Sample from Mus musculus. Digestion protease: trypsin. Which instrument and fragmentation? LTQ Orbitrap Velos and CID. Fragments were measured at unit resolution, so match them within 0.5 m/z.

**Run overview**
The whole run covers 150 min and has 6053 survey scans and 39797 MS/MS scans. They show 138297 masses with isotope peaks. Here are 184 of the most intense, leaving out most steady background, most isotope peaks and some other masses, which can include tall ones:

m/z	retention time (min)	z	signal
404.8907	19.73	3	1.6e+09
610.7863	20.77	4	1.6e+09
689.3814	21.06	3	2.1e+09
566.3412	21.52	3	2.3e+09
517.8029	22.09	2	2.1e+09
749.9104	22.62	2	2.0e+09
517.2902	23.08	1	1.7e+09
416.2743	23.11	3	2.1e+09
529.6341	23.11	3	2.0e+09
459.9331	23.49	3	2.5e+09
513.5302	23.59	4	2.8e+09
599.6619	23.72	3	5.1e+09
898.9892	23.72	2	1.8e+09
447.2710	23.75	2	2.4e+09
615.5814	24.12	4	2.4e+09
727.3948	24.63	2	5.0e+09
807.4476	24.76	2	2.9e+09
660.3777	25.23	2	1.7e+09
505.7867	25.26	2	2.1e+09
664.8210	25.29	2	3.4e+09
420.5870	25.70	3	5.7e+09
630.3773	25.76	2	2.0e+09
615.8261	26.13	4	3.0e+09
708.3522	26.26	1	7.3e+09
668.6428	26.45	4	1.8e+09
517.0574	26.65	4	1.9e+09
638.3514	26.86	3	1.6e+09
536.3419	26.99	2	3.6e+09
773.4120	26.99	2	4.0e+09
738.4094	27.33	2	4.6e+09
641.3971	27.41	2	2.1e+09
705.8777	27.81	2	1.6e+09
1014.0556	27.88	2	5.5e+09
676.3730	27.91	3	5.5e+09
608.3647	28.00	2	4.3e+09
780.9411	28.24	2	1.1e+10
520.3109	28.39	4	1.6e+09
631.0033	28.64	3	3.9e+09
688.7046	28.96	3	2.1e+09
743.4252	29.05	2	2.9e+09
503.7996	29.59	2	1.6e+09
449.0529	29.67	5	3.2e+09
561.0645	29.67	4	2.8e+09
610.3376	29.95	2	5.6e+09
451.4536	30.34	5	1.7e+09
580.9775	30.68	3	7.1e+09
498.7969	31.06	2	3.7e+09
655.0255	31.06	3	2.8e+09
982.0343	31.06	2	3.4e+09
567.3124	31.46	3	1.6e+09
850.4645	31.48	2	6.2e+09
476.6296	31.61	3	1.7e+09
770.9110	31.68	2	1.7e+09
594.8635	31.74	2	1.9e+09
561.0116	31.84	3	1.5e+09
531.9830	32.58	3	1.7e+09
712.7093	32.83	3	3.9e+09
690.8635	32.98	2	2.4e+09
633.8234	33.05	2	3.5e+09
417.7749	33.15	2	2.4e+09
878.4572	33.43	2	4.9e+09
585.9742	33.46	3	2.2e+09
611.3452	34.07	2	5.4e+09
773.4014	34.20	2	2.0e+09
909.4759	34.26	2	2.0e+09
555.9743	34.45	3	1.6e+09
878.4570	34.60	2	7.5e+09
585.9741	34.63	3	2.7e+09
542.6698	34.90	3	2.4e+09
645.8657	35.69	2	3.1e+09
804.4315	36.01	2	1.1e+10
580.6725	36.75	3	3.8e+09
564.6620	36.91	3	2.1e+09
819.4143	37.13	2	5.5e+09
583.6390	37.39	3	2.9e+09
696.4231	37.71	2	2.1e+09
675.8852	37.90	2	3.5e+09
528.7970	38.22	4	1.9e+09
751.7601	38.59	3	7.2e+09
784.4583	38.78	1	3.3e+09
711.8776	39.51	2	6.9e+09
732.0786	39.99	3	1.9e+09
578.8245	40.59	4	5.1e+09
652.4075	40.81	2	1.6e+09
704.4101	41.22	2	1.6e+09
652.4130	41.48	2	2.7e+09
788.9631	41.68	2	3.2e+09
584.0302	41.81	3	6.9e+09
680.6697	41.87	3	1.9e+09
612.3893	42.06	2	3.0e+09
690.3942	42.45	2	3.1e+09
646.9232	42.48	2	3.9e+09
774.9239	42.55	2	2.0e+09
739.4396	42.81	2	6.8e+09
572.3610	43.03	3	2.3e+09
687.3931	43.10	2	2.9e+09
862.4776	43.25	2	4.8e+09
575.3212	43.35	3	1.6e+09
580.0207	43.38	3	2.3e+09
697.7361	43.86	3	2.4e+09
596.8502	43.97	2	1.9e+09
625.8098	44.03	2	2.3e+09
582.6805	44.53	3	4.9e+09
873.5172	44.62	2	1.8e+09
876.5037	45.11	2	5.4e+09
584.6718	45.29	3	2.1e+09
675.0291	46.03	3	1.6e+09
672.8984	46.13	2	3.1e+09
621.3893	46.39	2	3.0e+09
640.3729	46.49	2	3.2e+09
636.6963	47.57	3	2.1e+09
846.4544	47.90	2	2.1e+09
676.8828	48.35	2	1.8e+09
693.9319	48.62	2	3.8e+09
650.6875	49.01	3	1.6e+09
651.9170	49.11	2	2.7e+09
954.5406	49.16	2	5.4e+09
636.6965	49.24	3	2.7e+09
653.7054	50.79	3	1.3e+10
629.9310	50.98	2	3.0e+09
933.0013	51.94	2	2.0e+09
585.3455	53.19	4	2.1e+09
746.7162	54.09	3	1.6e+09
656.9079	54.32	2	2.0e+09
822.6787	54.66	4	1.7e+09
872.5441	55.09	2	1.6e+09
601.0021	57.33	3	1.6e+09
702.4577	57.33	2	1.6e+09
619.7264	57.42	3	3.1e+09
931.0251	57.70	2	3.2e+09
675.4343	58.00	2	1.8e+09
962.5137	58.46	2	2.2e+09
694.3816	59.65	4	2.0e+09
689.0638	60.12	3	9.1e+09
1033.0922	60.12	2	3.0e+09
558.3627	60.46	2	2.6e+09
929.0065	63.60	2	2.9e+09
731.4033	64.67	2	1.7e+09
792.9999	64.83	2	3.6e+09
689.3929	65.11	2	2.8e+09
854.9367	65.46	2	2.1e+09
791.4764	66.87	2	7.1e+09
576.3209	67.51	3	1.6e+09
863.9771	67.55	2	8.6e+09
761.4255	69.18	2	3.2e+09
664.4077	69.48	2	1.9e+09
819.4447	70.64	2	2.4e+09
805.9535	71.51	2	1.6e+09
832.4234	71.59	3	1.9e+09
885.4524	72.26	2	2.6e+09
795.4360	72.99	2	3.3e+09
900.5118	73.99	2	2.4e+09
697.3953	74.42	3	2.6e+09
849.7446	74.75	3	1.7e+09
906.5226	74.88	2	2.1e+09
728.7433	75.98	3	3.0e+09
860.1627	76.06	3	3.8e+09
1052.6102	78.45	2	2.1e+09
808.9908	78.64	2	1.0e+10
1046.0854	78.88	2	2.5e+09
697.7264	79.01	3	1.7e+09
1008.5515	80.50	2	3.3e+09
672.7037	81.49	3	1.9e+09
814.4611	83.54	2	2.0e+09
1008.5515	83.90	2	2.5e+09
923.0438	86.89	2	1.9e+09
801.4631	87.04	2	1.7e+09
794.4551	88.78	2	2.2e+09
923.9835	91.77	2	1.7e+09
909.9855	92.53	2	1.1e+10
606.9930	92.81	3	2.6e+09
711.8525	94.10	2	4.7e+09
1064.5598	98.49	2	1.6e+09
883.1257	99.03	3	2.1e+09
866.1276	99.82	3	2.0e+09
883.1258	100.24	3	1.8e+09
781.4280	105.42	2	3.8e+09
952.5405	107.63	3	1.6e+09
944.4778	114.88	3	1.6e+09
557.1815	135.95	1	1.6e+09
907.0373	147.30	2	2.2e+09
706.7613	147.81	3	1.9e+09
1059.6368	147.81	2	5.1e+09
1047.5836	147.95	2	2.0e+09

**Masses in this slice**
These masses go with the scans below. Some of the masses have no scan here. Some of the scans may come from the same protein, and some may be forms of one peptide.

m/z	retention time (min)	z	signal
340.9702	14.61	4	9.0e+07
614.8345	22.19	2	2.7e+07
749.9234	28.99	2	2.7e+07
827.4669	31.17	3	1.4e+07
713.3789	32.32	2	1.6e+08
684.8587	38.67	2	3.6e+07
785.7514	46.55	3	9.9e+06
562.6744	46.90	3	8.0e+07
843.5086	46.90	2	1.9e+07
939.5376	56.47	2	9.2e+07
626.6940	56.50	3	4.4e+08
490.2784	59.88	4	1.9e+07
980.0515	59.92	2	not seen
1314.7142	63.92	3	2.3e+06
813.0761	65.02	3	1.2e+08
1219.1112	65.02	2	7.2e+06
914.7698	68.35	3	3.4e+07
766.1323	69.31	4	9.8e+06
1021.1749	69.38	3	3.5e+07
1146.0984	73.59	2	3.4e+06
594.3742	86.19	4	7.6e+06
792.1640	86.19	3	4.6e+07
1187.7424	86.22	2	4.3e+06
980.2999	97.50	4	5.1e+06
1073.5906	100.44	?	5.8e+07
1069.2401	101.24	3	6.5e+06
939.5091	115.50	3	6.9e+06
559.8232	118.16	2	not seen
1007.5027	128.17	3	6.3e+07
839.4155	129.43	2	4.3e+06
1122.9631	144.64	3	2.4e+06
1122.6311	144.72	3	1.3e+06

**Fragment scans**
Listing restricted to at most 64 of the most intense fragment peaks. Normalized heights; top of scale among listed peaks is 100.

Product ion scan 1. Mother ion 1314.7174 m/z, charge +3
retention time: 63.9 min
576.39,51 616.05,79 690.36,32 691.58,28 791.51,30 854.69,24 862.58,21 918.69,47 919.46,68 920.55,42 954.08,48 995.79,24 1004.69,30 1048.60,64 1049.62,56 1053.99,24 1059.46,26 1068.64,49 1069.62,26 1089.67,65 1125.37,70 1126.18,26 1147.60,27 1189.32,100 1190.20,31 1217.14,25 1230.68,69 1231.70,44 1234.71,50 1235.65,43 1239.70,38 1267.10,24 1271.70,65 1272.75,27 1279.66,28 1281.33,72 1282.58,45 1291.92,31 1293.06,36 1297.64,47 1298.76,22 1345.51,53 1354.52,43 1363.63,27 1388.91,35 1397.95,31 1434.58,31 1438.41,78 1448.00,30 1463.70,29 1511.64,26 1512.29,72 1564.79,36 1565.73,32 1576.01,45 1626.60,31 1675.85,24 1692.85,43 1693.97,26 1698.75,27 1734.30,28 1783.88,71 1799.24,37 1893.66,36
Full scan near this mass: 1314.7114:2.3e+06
Putative peptide: (tmt)-DLTQAK(tmt)N(deam)GFSSVQATQLQTTQSVEGATGSAVK(tmt) isolated at M+1 85% or other 15%
Matched peaks: [(690.36, "y5"), (791.51, "y6"), (862.58, "y7"), (919.46, "y8"), (1048.60, "y9"), (1147.60, "y10"), (1234.71, "y11"), (1463.70, "y13"), (1564.79, "y14"), (1692.85, "y15"), (1053.99, "y19^2+"), (1799.24, "y31^2+"), (1230.68, "b7"), (616.05, "b7^2+"), (854.69, "b12^2+"), (918.69, "b13^2+"), (954.08, "b14^2+"), (1004.69, "b15^2+"), (1068.64, "b16^2+"), (1125.37, "b17^2+"), (1189.32, "b18^2+"), (1239.70, "b19^2+"), (1354.52, "b21^2+"), (1397.95, "b22^2+"), (1511.64, "b24^2+"), (1576.01, "b26^2+"), (1626.60, "b27^2+"), (1698.75, "b29^2+"), (1734.30, "b30^2+"), (1783.88, "b31^2+"), (1675.85, "y15-17"), (1059.46, "b16-18^2+"), (920.55, "y8 isotope"), (1231.70, "b7 isotope"), (1235.65, "y11 isotope"), (1565.73, "y14 isotope"), (1693.97, "y15 isotope")]

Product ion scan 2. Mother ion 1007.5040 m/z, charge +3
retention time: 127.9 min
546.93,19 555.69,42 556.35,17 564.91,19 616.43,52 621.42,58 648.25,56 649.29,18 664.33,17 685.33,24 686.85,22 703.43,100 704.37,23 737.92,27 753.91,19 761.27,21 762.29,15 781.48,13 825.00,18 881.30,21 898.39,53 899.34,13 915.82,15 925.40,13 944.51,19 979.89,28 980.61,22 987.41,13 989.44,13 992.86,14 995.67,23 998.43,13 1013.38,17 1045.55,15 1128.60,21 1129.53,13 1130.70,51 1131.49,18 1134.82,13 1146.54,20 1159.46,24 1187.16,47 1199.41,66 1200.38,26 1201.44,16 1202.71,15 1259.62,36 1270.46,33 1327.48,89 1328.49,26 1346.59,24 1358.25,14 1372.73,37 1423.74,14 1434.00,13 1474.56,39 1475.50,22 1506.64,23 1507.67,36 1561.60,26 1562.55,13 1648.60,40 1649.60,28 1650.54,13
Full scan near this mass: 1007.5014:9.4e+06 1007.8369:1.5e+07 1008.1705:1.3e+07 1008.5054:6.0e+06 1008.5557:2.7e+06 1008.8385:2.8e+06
Putative peptide: (tmt)-VSSISPGSTTLLSSFGAWDHIC(nem)NMR 99%
Matched peaks: [(648.25, "y4"), (761.27, "y5"), (898.39, "y6"), (1013.38, "y7"), (1199.41, "y8"), (1270.46, "y9"), (1327.48, "y10"), (664.33, "y10^2+"), (1474.56, "y11"), (737.92, "y11^2+"), (1561.60, "y12"), (781.48, "y12^2+"), (1648.60, "y13"), (825.00, "y13^2+"), (1159.46, "y20^2+"), (1346.59, "y24^2+"), (616.43, "b4"), (703.43, "b5"), (944.51, "b8"), (1045.55, "b9"), (1146.54, "b10"), (1372.73, "b12"), (686.85, "b12^2+"), (1130.70, "b20^2+"), (1187.16, "b21^2+"), (1358.25, "b23^2+"), (1423.74, "b24^2+"), (685.33, "b5-18"), (1128.60, "b10-18"), (995.67, "b18-18^2+"), (881.30, "y14^2+ or y6-17"), (1259.62, "b11 or y22^2+"), (649.29, "y4 isotope"), (704.37, "b5 isotope"), (899.34, "y6 isotope"), (1129.53, "b10-18 isotope"), (1200.38, "y8 isotope"), (1328.49, "y10 isotope"), (1475.50, "y11 isotope"), (1562.55, "y12 isotope"), (1649.60, "y13 isotope")]

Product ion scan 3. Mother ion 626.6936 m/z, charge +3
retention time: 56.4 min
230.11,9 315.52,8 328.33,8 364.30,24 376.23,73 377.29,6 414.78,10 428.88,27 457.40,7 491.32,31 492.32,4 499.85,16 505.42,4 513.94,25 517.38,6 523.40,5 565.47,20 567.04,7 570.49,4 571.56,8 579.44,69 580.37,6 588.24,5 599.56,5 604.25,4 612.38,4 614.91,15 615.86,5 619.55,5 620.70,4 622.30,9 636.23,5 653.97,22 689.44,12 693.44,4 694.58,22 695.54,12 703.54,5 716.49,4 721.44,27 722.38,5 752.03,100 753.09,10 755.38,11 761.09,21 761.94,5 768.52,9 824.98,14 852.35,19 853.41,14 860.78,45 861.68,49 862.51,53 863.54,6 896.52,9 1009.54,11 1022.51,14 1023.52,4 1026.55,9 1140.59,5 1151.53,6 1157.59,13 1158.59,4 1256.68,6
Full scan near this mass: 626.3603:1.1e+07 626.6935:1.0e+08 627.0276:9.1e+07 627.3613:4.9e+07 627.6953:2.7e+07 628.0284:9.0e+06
Putative peptide: (tmt)-LIRDEGLMVMDK(tmt) 99%
Matched peaks: [(376.23, "y1"), (491.32, "y2"), (622.30, "y3"), (721.44, "y4"), (852.35, "y5"), (1022.51, "y7"), (1151.53, "y8"), (768.52, "y11^2+"), (612.38, "b3"), (364.30, "b4^2+"), (428.88, "b5^2+"), (457.40, "b6^2+"), (1026.55, "b7"), (513.94, "b7^2+"), (1157.59, "b8"), (579.44, "b8^2+"), (1256.68, "b9"), (694.58, "b10^2+"), (752.03, "b11^2+"), (604.25, "y3-18"), (1009.54, "b7-17"), (1140.59, "b8-17"), (377.29, "y1 isotope"), (492.32, "y2 isotope"), (722.38, "y4 isotope"), (1023.52, "y7 isotope"), (1158.59, "b8 isotope")]

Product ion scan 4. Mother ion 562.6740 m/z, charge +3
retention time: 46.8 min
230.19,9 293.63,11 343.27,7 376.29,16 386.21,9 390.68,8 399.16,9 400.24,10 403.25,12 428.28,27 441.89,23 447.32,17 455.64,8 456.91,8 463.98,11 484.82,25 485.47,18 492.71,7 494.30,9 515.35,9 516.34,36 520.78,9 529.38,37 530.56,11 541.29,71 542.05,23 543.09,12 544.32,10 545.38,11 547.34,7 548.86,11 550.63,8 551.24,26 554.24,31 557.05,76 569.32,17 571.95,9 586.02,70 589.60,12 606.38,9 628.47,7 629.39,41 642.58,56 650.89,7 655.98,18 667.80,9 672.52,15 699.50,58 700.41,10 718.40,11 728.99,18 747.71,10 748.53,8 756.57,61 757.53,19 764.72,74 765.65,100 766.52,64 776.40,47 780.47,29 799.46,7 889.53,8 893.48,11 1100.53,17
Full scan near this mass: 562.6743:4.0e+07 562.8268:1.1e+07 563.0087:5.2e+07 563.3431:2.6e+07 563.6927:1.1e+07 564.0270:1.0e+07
Putative peptide: (tmt)-LSRPNIFILNNR 99%
Matched peaks: [(403.25, "y3"), (516.34, "y4"), (629.39, "y5"), (776.40, "y6"), (889.53, "y7"), (1100.53, "y9"), (551.24, "y9^2+"), (672.52, "y11^2+"), (343.27, "b1"), (293.63, "b3^2+"), (399.16, "b5^2+"), (455.64, "b6^2+"), (529.38, "b7^2+"), (586.02, "b8^2+"), (642.58, "b9^2+"), (699.50, "b10^2+"), (756.57, "b11^2+"), (386.21, "y3-17"), (569.32, "b3-17"), (780.47, "b5-17"), (557.05, "parent-18^3+")]

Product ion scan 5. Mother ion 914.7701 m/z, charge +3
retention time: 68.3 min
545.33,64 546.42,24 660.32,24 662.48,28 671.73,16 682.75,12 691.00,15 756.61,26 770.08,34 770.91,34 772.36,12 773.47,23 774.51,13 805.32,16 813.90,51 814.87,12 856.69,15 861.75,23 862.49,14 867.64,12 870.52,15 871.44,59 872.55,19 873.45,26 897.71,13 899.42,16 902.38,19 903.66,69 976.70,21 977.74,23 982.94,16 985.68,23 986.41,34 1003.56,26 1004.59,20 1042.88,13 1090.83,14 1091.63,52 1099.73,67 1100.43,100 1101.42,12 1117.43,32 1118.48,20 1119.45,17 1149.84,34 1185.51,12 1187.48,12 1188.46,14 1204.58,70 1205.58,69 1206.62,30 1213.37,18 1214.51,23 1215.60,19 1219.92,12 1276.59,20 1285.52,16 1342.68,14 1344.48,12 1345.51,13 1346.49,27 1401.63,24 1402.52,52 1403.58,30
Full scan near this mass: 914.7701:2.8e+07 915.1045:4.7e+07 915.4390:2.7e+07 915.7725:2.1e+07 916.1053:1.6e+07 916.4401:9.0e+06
Putative peptide: (tmt)-NSC(nem)IVC(nem)NMGHSNTEIDVASLR 99%
Matched peaks: [(545.33, "y5"), (660.32, "y6"), (773.47, "y7"), (902.38, "y8"), (1003.56, "y9"), (1117.43, "y10"), (1204.58, "y11"), (986.41, "y17^2+"), (772.36, "b4"), (871.44, "b5"), (1344.48, "b8"), (1401.63, "b9"), (770.08, "b10^2+"), (870.52, "b12^2+"), (1099.73, "b16^2+"), (1185.51, "a7"), (546.42, "y5 isotope"), (774.51, "y7 isotope"), (872.55, "b5 isotope"), (1004.59, "y9 isotope"), (1118.48, "y10 isotope")]

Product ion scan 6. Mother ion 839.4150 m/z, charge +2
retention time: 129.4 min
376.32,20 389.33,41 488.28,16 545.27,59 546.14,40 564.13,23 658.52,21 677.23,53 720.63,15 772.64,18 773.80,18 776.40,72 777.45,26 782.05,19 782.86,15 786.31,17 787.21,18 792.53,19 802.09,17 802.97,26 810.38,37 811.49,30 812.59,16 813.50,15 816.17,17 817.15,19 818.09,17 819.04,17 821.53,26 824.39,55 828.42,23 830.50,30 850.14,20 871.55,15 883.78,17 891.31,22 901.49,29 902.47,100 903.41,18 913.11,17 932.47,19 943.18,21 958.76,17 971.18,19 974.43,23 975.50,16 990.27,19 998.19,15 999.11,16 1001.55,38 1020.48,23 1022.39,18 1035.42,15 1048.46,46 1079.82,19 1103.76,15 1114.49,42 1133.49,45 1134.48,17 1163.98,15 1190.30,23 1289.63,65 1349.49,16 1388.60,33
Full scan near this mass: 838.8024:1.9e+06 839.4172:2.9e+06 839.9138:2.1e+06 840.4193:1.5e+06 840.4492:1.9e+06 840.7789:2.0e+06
Putative peptide: C(nem)TSFLVDELGVVDR 99%
Matched peaks: [(389.33, "y3"), (488.28, "y4"), (545.27, "y5"), (658.52, "y6"), (787.21, "y7"), (902.47, "y8"), (1001.55, "y9"), (1114.49, "y10"), (564.13, "b4"), (677.23, "b5"), (776.40, "b6"), (891.31, "b7"), (1020.48, "b8"), (1133.49, "b9"), (1289.63, "b11"), (1388.60, "b12"), (830.50, "parent-18^2+"), (777.45, "b6 isotope"), (903.41, "y8 isotope"), (1134.48, "b9 isotope")]

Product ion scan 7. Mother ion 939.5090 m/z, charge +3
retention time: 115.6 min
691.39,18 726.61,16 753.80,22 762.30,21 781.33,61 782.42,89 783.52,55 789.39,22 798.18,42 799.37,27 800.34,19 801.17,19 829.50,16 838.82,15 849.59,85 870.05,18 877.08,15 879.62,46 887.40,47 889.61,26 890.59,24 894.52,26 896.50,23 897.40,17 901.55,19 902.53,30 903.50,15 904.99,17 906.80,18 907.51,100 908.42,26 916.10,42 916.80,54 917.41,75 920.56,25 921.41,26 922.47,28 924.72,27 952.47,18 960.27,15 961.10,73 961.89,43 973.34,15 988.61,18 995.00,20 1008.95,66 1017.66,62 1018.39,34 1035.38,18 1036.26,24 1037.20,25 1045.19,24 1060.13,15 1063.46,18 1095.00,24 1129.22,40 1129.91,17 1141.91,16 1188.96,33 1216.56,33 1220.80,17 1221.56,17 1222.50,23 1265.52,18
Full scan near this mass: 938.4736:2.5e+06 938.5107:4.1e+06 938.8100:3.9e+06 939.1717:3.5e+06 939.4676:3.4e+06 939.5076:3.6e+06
Putative peptide: not identified

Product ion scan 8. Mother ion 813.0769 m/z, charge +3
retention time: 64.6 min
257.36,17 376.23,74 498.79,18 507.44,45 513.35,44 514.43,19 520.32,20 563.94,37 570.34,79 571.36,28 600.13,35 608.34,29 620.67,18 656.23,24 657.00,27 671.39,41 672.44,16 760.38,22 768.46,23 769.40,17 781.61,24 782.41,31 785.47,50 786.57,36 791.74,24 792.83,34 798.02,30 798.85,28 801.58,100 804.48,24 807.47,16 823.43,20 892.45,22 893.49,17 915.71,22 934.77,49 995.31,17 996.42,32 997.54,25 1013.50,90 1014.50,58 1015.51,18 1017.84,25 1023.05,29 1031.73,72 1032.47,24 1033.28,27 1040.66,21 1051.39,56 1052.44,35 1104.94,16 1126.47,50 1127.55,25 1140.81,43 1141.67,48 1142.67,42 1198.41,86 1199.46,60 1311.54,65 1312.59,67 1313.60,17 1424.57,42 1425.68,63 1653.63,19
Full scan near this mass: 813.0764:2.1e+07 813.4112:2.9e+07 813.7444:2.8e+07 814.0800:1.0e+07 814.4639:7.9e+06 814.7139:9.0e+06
Putative peptide: (tmt)-NTYGTGC(nem)FLLC(nem)NTGHK(tmt) 99%
Matched peaks: [(376.23, "y1"), (513.35, "y2"), (257.36, "y2^2+"), (570.34, "y3"), (671.39, "y4"), (785.47, "y5"), (1013.50, "y6"), (507.44, "y6^2+"), (1126.47, "y7"), (563.94, "y7^2+"), (620.67, "y8^2+"), (915.71, "y13^2+"), (608.34, "b3"), (823.43, "b6"), (1051.39, "b7"), (1198.41, "b8"), (600.13, "b8^2+"), (1311.54, "b9"), (656.23, "b9^2+"), (1424.57, "b10"), (934.77, "b13^2+"), (1031.73, "b15^2+"), (768.46, "y5-17"), (514.43, "y2 isotope"), (571.36, "y3 isotope"), (672.44, "y4 isotope"), (1014.50, "y6 isotope"), (1052.44, "b7 isotope"), (1127.55, "y7 isotope"), (1199.46, "b8 isotope"), (1312.59, "b9 isotope")]

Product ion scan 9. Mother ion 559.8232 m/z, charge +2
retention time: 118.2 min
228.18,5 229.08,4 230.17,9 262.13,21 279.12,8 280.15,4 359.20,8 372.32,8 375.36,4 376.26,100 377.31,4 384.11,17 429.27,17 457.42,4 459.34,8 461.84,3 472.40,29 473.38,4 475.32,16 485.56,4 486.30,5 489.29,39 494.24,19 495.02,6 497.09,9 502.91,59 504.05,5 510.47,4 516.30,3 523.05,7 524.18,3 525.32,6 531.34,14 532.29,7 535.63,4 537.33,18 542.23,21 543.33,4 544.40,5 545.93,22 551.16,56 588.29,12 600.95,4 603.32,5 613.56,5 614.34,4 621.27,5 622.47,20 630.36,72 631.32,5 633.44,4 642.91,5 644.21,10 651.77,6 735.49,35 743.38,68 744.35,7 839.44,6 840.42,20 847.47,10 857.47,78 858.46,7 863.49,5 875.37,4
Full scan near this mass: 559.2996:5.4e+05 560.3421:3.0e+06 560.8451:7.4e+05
Putative peptide: (tmt)-ELTGNLSR 75% or other 25%
Matched peaks: [(262.13, "y2"), (375.36, "y3"), (489.29, "y4"), (359.20, "b1"), (472.40, "b2"), (630.36, "b4"), (744.35, "b5"), (857.47, "b6"), (743.38, "y7-17"), (839.44, "b6-18"), (840.42, "b6-17"), (551.16, "parent-18^2+"), (473.38, "b2 isotope"), (631.32, "b4 isotope"), (858.46, "b6 isotope")]

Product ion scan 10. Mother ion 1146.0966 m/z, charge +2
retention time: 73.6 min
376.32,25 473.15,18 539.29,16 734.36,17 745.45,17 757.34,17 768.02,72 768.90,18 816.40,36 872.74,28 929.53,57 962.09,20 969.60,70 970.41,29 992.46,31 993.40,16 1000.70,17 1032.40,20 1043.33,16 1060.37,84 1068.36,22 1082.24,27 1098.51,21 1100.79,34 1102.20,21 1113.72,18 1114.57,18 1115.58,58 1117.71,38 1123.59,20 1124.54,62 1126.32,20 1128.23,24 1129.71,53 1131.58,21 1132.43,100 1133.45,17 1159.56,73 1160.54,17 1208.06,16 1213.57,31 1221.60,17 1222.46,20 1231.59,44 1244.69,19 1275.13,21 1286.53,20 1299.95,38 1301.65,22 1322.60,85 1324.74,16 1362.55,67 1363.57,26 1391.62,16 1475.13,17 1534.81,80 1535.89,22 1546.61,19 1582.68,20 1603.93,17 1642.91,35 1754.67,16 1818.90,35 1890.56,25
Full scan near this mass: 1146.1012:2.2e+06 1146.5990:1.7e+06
Putative peptide: (tmt)-QDSQGALMVYPYFGEK(tmt) 99%
Matched peaks: [(376.32, "y1"), (969.60, "y6"), (1132.43, "y7"), (1231.59, "y8"), (1362.55, "y9"), (1546.61, "y11"), (1603.93, "y12"), (1818.90, "y14"), (473.15, "b2"), (745.45, "b5"), (816.40, "b6"), (929.53, "b7"), (1060.37, "b8"), (1159.56, "b9"), (1322.60, "b10"), (1582.68, "b12"), (1114.57, "y7-18"), (1043.33, "b8-17"), (1131.58, "a9"), (970.41, "y6 isotope"), (1133.45, "y7 isotope"), (1160.54, "b9 isotope"), (1363.57, "y9 isotope")]

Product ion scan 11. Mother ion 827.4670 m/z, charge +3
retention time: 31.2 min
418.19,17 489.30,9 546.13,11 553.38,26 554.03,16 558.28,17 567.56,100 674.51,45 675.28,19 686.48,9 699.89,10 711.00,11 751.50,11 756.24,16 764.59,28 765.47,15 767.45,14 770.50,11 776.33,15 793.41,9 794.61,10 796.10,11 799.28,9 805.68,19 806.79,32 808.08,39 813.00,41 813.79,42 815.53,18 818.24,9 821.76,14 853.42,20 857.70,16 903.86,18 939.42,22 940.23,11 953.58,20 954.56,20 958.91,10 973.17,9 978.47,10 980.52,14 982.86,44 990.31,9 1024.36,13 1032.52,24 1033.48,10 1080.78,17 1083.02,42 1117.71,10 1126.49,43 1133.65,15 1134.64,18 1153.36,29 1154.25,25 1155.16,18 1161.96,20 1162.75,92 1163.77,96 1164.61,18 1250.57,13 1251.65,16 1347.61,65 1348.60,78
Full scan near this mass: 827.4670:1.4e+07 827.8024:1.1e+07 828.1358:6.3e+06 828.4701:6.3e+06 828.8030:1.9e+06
Putative peptide: (tmt)-STVGTTK(tmt)PPAESVYTSLQR 99%
Matched peaks: [(767.45, "y6"), (953.58, "y8"), (1250.57, "y11"), (1347.61, "y12"), (674.51, "y12^2+"), (853.42, "y13^2+"), (903.86, "y14^2+"), (982.86, "y16^2+"), (1083.02, "y18^2+"), (418.19, "b2"), (776.33, "b6"), (1133.65, "b7"), (567.56, "b7^2+"), (699.89, "b10^2+"), (764.59, "b11^2+"), (808.08, "b12^2+"), (857.70, "b13^2+"), (939.42, "b14^2+"), (489.30, "a3"), (1153.36, "y10 or b18^2+"), (821.76, "parent-18^3+")]

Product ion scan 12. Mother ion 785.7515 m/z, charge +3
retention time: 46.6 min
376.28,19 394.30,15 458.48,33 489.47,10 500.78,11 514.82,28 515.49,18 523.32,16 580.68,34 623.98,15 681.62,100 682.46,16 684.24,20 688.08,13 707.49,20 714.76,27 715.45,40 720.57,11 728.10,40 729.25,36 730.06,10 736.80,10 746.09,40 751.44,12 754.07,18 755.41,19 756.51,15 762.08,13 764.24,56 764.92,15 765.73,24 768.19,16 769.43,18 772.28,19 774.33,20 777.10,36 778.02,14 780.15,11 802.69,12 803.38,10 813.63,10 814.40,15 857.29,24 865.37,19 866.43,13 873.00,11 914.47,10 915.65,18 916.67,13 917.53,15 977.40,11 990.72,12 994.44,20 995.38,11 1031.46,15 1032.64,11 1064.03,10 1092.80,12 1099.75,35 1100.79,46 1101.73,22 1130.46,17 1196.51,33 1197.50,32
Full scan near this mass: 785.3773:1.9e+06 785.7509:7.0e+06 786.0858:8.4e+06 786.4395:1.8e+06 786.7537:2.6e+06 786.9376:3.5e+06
Putative peptide: (tmt)-K(tmt)AEQLMSDENC(nem)FK(tmt) 99%
Matched peaks: [(376.28, "y1"), (523.32, "y2"), (751.44, "y3"), (865.37, "y4"), (994.44, "y5"), (1196.51, "y7"), (394.30, "b3^2+"), (915.65, "b4"), (458.48, "b4^2+"), (514.82, "b5^2+"), (580.68, "b6^2+"), (623.98, "b7^2+"), (681.62, "b8^2+"), (746.09, "b9^2+"), (990.72, "b12^2+"), (977.40, "y5-17"), (769.43, "b3-18"), (866.43, "y4 isotope"), (916.67, "b4 isotope"), (995.38, "y5 isotope"), (1197.50, "y7 isotope")]

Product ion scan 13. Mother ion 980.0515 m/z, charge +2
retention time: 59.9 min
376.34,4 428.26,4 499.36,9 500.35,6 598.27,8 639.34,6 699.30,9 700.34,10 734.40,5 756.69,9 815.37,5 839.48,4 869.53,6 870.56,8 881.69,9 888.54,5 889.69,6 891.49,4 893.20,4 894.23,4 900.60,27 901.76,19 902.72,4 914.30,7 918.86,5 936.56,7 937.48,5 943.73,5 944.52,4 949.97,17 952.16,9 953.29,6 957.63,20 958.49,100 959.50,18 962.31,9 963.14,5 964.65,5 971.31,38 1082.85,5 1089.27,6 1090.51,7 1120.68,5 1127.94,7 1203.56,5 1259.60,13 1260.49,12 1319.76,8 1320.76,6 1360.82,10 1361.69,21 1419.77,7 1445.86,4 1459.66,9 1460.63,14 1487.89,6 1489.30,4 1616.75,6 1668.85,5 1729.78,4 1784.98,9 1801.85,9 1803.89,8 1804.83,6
Putative peptide: (tmt)-LGVVTGLHLAEVC(nem)HR isolated at M+1 99%
Matched peaks: [(639.34, "y4"), (839.48, "y6"), (952.16, "y7"), (1259.60, "y10"), (1360.82, "y11"), (1459.66, "y12"), (499.36, "b3"), (598.27, "b4"), (699.30, "b5"), (756.69, "b6"), (869.53, "b7"), (1319.76, "b11"), (971.31, "parent-17^2+"), (953.29, "y7 isotope"), (1260.49, "y10 isotope"), (1320.76, "b11 isotope")]

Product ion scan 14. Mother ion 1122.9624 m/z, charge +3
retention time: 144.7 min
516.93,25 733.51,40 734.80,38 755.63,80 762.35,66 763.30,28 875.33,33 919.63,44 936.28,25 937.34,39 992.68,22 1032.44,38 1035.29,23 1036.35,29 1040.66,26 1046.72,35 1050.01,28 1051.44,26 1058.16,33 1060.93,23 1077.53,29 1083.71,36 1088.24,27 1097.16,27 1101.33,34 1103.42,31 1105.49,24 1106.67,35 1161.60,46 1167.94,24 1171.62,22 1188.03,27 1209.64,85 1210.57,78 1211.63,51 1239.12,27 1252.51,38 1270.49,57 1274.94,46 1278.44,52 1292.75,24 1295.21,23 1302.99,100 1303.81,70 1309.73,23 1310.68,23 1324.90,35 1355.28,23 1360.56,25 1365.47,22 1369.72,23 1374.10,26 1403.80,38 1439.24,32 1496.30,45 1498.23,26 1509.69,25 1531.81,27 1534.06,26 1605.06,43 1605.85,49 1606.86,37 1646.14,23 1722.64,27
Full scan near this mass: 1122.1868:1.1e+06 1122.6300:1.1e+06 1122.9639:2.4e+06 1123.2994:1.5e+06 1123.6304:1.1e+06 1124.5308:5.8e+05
Putative peptide: (tmt)-AMSQDGASQFQEVILQ(deam)ELELSVK(tmt)K(tmt) 50% or (tmt)-AMSQDGASQFQEVILQELELSVK(tmt)K(tmt) isolated at M+1 20% or (tmt)-AMSQDGASQFQ(deam)EVILQELELSVK(tmt)K(tmt) 20%
Matched peaks, assuming the first: [(733.51, "y2"), (919.63, "y4"), (516.93, "y5^2+"), (1161.60, "y6"), (1403.80, "y8"), (1646.14, "y10"), (1058.16, "y14^2+"), (1239.12, "y17^2+"), (1302.99, "y19^2+"), (1360.56, "y20^2+"), (1534.06, "y23^2+"), (762.35, "b5"), (1105.49, "b9"), (1252.51, "b10"), (1509.69, "b12"), (755.63, "b12^2+"), (1103.42, "b18^2+"), (1167.94, "b19^2+"), (1496.30, "b23^2+"), (1077.53, "a9"), (1274.94, "y18^2+ or y7"), (763.30, "b5 isotope")]

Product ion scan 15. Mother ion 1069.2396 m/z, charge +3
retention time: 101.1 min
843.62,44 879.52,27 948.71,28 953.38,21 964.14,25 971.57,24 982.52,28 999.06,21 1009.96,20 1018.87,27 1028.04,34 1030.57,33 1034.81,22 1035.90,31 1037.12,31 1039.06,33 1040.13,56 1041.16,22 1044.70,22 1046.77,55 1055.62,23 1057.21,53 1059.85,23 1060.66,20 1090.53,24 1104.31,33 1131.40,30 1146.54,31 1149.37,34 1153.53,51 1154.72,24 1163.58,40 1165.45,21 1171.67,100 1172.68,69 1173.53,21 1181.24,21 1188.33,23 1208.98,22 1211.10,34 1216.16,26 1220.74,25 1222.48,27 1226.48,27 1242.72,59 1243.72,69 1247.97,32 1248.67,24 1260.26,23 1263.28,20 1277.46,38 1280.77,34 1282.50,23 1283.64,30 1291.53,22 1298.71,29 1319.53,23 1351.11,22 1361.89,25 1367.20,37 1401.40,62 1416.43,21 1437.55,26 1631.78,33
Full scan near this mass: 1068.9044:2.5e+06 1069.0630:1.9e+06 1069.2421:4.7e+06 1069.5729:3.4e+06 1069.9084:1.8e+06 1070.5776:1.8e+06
Putative peptide: (tmt)-TLSPETITVAPAVGPLSTMSSTTVTEAGTR isolated at M+1 60% or other 40%
Matched peaks: [(971.57, "b7"), (1171.67, "b9"), (1242.72, "b10"), (1401.40, "b26^2+"), (1222.48, "y12-18"), (1277.46, "b24-18^2+"), (1172.68, "b9 isotope")]

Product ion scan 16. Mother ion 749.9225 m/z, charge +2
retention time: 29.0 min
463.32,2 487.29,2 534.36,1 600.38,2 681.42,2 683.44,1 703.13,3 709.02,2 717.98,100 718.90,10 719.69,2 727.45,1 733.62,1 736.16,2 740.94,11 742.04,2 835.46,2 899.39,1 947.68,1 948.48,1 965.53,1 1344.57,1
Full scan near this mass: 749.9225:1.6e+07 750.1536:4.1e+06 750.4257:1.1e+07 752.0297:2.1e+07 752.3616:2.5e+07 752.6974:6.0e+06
Putative peptide: (tmt)-EQIM(ox)AFASK(tmt) 90%
Matched peaks: [(463.32, "y2"), (534.36, "y3"), (487.29, "b2"), (600.38, "b3"), (965.53, "b6"), (740.94, "parent-18^2+")]

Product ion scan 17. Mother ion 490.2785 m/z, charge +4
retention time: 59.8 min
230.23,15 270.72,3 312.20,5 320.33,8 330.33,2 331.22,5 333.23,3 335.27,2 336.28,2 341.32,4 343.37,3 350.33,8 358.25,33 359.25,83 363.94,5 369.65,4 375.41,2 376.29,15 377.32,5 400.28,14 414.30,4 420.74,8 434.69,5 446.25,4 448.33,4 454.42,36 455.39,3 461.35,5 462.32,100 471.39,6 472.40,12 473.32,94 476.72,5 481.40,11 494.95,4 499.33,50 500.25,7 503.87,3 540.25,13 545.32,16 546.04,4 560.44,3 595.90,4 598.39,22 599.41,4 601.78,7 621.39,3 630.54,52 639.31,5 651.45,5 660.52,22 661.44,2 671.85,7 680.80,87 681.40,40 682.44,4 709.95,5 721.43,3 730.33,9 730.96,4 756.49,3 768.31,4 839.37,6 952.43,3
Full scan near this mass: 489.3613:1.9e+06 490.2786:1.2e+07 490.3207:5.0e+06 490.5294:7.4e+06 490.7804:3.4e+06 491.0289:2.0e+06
Putative peptide: (tmt)-LGVVTGLHLAEVC(nem)HR 99%
Matched peaks: [(312.20, "y2"), (540.25, "y3"), (639.31, "y4"), (768.31, "y5"), (839.37, "y6"), (952.43, "y7"), (476.72, "y7^2+"), (545.32, "y8^2+"), (601.78, "y9^2+"), (630.54, "y10^2+"), (680.80, "y11^2+"), (454.42, "y11^3+"), (730.33, "y12^2+"), (343.37, "b1"), (400.28, "b2"), (499.33, "b3"), (598.39, "b4"), (350.33, "b5^2+"), (756.49, "b6"), (503.87, "b8^2+"), (560.44, "b9^2+"), (595.90, "b10^2+"), (660.52, "b11^2+"), (709.95, "b12^2+"), (471.39, "a3"), (481.40, "b3-18 or y12-18^3+"), (500.25, "b3 isotope"), (599.41, "b4 isotope")]

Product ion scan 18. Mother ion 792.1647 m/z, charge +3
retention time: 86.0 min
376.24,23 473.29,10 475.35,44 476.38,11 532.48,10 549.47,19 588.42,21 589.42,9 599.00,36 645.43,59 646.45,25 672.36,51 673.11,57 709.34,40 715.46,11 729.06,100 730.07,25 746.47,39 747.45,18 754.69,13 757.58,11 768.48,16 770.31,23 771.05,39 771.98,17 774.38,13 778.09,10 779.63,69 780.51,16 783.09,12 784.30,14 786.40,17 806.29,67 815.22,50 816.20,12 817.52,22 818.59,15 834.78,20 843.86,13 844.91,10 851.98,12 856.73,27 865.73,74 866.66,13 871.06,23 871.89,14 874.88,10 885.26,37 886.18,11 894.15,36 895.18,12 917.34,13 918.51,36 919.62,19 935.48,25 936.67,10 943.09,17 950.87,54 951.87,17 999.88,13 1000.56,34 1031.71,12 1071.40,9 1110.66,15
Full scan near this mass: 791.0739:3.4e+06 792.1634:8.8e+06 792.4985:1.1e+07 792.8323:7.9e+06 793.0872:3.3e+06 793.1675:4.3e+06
Putative peptide: (tmt)-DIK(tmt)PANVFITATGIVK(tmt) 99%
Matched peaks: [(376.24, "y1"), (475.35, "y2"), (588.42, "y3"), (645.43, "y4"), (746.47, "y5"), (817.52, "y6"), (918.51, "y7"), (1031.71, "y8"), (549.47, "b6^2+"), (599.00, "b7^2+"), (672.36, "b8^2+"), (729.06, "b9^2+"), (779.63, "b10^2+"), (815.22, "b11^2+"), (865.73, "b12^2+"), (894.15, "b13^2+"), (950.87, "b14^2+"), (1000.56, "b15^2+"), (786.40, "parent-18^3+"), (476.38, "y2 isotope"), (589.42, "y3 isotope"), (646.45, "y4 isotope"), (747.45, "y5 isotope"), (818.59, "y6 isotope"), (919.62, "y7 isotope")]

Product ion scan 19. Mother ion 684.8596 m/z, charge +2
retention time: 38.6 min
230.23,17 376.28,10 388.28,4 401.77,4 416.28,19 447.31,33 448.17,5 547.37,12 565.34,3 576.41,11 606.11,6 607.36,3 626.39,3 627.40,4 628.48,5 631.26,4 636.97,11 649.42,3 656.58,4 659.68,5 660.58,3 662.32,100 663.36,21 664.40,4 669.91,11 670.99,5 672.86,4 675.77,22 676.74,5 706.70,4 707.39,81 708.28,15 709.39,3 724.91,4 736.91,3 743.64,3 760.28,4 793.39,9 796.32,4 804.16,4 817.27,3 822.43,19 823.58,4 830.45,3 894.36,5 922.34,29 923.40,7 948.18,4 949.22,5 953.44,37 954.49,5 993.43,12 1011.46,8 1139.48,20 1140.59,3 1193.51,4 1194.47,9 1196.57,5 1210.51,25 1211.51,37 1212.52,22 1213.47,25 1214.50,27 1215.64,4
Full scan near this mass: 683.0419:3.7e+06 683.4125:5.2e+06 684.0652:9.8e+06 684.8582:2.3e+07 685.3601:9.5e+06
Putative peptide: (tmt)-WMDMEAK(tmt) 99%
Matched peaks: [(376.28, "y1"), (447.31, "y2"), (576.41, "y3"), (707.39, "y4"), (822.43, "y5"), (953.44, "y6"), (416.28, "b1"), (547.37, "b2"), (662.32, "b3"), (793.39, "b4"), (922.34, "b5"), (993.43, "b6"), (388.28, "a1"), (675.77, "parent-18^2+"), (448.17, "y2 isotope"), (663.36, "b3 isotope"), (708.28, "y4 isotope"), (823.58, "y5 isotope"), (923.40, "b5 isotope"), (954.49, "y6 isotope")]

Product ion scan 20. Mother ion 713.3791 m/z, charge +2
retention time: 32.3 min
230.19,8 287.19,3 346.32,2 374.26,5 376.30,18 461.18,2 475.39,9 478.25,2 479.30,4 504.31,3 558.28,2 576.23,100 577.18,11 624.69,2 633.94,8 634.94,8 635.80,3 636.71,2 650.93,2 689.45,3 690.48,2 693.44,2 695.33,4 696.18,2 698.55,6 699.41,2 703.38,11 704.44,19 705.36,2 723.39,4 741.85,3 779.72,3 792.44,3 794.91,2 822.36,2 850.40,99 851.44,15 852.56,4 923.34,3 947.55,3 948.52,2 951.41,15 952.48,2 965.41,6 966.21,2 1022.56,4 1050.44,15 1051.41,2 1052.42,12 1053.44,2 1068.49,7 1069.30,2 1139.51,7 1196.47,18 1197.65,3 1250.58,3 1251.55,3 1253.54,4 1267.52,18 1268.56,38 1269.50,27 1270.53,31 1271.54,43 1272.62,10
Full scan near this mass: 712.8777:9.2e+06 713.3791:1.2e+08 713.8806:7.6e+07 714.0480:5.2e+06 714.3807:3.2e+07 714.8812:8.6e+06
Putative peptide: (tmt)-GSSDFC(nem)VK(tmt) 99%
Matched peaks: [(376.30, "y1"), (475.39, "y2"), (703.38, "y3"), (850.40, "y4"), (965.41, "y5"), (1052.42, "y6"), (1139.51, "y7"), (287.19, "b1"), (374.26, "b2"), (461.18, "b3"), (576.23, "b4"), (723.39, "b5"), (951.41, "b6"), (1050.44, "b7"), (947.55, "y5-18"), (558.28, "b4-18"), (695.33, "a5"), (923.34, "a6"), (704.44, "parent-18^2+"), (577.18, "b4 isotope"), (851.44, "y4 isotope"), (952.48, "b6 isotope"), (966.21, "y5 isotope"), (1051.41, "b7 isotope"), (1053.44, "y6 isotope")]

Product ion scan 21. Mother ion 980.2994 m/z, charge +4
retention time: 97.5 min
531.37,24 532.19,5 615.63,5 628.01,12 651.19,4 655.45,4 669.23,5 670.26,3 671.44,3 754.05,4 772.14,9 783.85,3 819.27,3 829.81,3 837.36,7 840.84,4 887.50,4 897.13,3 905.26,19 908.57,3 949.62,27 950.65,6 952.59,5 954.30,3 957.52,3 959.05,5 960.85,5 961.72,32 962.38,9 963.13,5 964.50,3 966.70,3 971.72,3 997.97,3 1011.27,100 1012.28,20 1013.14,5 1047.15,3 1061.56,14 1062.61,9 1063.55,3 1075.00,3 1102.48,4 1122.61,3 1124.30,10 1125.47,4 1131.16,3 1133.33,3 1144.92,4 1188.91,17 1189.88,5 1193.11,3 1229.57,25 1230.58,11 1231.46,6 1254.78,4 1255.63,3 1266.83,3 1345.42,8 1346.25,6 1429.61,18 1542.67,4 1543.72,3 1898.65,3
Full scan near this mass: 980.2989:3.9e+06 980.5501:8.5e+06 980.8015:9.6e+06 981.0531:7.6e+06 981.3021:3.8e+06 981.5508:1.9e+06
Putative peptide: (tmt)-LLLEQAK(tmt)PTNLELVPEEPSEPAPPLVVDHER 99%
Matched peaks: [(655.45, "y5"), (964.50, "y8"), (1061.56, "y9"), (531.37, "y9^2+"), (1229.57, "y11"), (1542.67, "y14"), (772.14, "y14^2+"), (949.62, "y17^2+"), (1254.78, "b7"), (628.01, "b7^2+"), (905.26, "b12^2+"), (961.72, "b13^2+"), (1011.27, "b14^2+"), (1124.30, "b16^2+"), (1188.91, "b17^2+"), (1345.42, "b20^2+"), (1429.61, "b22^2+"), (1062.61, "y9 isotope"), (1230.58, "y11 isotope"), (1255.63, "b7 isotope"), (1543.72, "y14 isotope")]

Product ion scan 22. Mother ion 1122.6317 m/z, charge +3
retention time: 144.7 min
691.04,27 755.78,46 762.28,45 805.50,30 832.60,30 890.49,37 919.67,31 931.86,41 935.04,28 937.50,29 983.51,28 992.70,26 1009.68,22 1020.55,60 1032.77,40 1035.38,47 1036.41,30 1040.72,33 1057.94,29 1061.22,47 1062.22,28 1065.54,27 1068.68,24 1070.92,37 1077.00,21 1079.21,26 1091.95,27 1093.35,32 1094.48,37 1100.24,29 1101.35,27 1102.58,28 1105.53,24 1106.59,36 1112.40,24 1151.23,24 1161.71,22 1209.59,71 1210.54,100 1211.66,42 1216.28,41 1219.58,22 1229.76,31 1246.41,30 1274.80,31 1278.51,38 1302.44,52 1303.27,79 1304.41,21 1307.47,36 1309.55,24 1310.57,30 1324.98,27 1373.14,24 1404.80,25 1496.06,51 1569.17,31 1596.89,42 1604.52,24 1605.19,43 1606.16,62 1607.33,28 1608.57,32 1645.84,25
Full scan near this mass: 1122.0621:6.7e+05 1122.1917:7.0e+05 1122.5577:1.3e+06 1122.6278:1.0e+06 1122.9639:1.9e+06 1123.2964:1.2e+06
Putative peptide: (tmt)-AMSQDGASQFQEVILQELELSVK(tmt)K(tmt) 90%
Matched peaks: [(832.60, "y3"), (919.67, "y4"), (1032.77, "y5"), (1161.71, "y6"), (1274.80, "y7"), (1057.94, "y14^2+"), (762.28, "b5"), (890.49, "b7"), (1105.53, "b9"), (691.04, "b11^2+"), (755.78, "b12^2+"), (1608.57, "b13"), (1496.06, "b23^2+")]

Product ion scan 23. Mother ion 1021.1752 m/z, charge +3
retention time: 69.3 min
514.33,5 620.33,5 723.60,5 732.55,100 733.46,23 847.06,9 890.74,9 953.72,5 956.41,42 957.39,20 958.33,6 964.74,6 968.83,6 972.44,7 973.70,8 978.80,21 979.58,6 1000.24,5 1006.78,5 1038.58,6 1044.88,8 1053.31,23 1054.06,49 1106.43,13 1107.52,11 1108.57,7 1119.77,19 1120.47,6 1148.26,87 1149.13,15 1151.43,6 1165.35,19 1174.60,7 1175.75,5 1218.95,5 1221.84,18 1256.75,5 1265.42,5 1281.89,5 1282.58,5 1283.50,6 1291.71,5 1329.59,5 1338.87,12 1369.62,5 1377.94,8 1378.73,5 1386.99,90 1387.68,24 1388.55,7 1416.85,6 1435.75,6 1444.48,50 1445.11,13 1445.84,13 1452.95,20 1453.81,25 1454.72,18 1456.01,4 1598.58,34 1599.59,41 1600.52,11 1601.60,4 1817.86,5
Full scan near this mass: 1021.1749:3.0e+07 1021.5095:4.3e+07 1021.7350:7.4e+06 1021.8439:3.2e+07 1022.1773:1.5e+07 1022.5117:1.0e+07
Putative peptide: (tmt)-GVNC(nem)IDYYSGGDK(tmt)PYLISGADDR 99%
Matched peaks: [(620.33, "y6"), (1106.43, "y10"), (732.55, "y11^2+"), (847.06, "y14^2+"), (890.74, "y15^2+"), (1053.31, "y17^2+"), (1281.89, "y20^2+"), (1338.87, "y21^2+"), (956.41, "b6"), (1282.58, "b8"), (1369.62, "b9"), (1598.58, "b12"), (978.80, "b13^2+"), (1165.35, "b16^2+"), (1221.84, "b17^2+"), (1386.99, "b21^2+"), (1444.48, "b22^2+"), (957.39, "b6 isotope"), (1599.59, "b12 isotope")]

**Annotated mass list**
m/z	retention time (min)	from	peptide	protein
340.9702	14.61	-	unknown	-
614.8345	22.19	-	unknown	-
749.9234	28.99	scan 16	(tmt)-EQIM(ox)AFASK(tmt)	Coq6
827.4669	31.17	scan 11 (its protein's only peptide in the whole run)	(tmt)-STVGTTK(tmt)PPAESVYTSLQR	Nfam1 (rests on one peptide)
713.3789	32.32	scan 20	(tmt)-GSSDFC(nem)VK(tmt)	Ahcyl2
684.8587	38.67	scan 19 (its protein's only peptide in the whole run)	(tmt)-WMDMEAK(tmt)	Gcnt2 (rests on one peptide)
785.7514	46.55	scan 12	(tmt)-K(tmt)AEQLMSDENC(nem)FK(tmt)	Sin3a
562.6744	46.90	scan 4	(tmt)-LSRPNIFILNNR	Mfn2
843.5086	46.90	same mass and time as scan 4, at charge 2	(tmt)-LSRPNIFILNNR	Mfn2
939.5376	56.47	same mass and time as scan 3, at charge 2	(tmt)-LIRDEGLMVMDK(tmt)	Asph
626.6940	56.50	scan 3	(tmt)-LIRDEGLMVMDK(tmt)	Asph
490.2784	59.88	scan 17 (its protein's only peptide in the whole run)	(tmt)-LGVVTGLHLAEVC(nem)HR	Slc11a2 (rests on one peptide)
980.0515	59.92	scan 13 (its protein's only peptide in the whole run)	(tmt)-LGVVTGLHLAEVC(nem)HR isolated at M+1	Slc11a2 (rests on one peptide)
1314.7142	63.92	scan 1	(tmt)-DLTQAK(tmt)N(deam)GFSSVQATQLQTTQSVEGATGSAVK(tmt) isolated at M+1	Ubap2l
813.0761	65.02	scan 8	(tmt)-NTYGTGC(nem)FLLC(nem)NTGHK(tmt)	Gk
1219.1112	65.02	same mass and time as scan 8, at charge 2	(tmt)-NTYGTGC(nem)FLLC(nem)NTGHK(tmt)	Gk
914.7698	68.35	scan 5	(tmt)-NSC(nem)IVC(nem)NMGHSNTEIDVASLR	Ahcyl2
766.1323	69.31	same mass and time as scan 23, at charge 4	(tmt)-GVNC(nem)IDYYSGGDK(tmt)PYLISGADDR	Copb2
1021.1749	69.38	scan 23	(tmt)-GVNC(nem)IDYYSGGDK(tmt)PYLISGADDR	Copb2
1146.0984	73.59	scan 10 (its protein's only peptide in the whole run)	(tmt)-QDSQGALMVYPYFGEK(tmt)	Notch2 (rests on one peptide)
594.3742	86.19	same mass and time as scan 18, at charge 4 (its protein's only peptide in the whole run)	(tmt)-DIK(tmt)PANVFITATGIVK(tmt)	Nek6 (rests on one peptide)
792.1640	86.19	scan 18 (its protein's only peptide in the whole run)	(tmt)-DIK(tmt)PANVFITATGIVK(tmt)	Nek6 (rests on one peptide)
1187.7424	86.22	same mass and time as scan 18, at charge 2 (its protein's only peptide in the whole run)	(tmt)-DIK(tmt)PANVFITATGIVK(tmt)	Nek6 (rests on one peptide)
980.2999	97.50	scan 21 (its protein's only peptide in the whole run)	(tmt)-LLLEQAK(tmt)PTNLELVPEEPSEPAPPLVVDHER	Atad2b (rests on one peptide)
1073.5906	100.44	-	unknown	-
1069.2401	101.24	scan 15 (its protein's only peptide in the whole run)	(tmt)-TLSPETITVAPAVGPLSTMSSTTVTEAGTR isolated at M+1 (uncertain)	Wnk1, if the peptide is right (rests on one peptide)
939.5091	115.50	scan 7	unknown	-
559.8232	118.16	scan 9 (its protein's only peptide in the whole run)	(tmt)-ELTGNLSR (uncertain)	Clmn, if the peptide is right (rests on one peptide)
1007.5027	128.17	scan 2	(tmt)-VSSISPGSTTLLSSFGAWDHIC(nem)NMR	Coq6
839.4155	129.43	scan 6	C(nem)TSFLVDELGVVDR	Mfn2
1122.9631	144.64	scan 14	(tmt)-AMSQDGASQFQEVILQ(deam)ELELSVK(tmt)K(tmt) (modification uncertain)	Ugp2
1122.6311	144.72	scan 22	(tmt)-AMSQDGASQFQEVILQELELSVK(tmt)K(tmt)	Ugp2

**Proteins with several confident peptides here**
- Scans 2 and 16: 2 peptides of Ubiquinone biosynthesis monooxygenase COQ6, mitochondrial (Coq6, Q8R1S0). These scans cover residues 95-119 and 468-476 of its 476 residues.
- Scans 4 and 6: 2 peptides of Mitofusin-2 (Mfn2, Q80U63). These scans cover residues 248-259 and 281-294 of its 757 residues.
- Scans 5 and 20: 2 peptides of Putative adenosylhomocysteinase 3 (Ahcyl2, Q68FL4). These scans cover residues 184-191 and 473-493 of its 613 residues.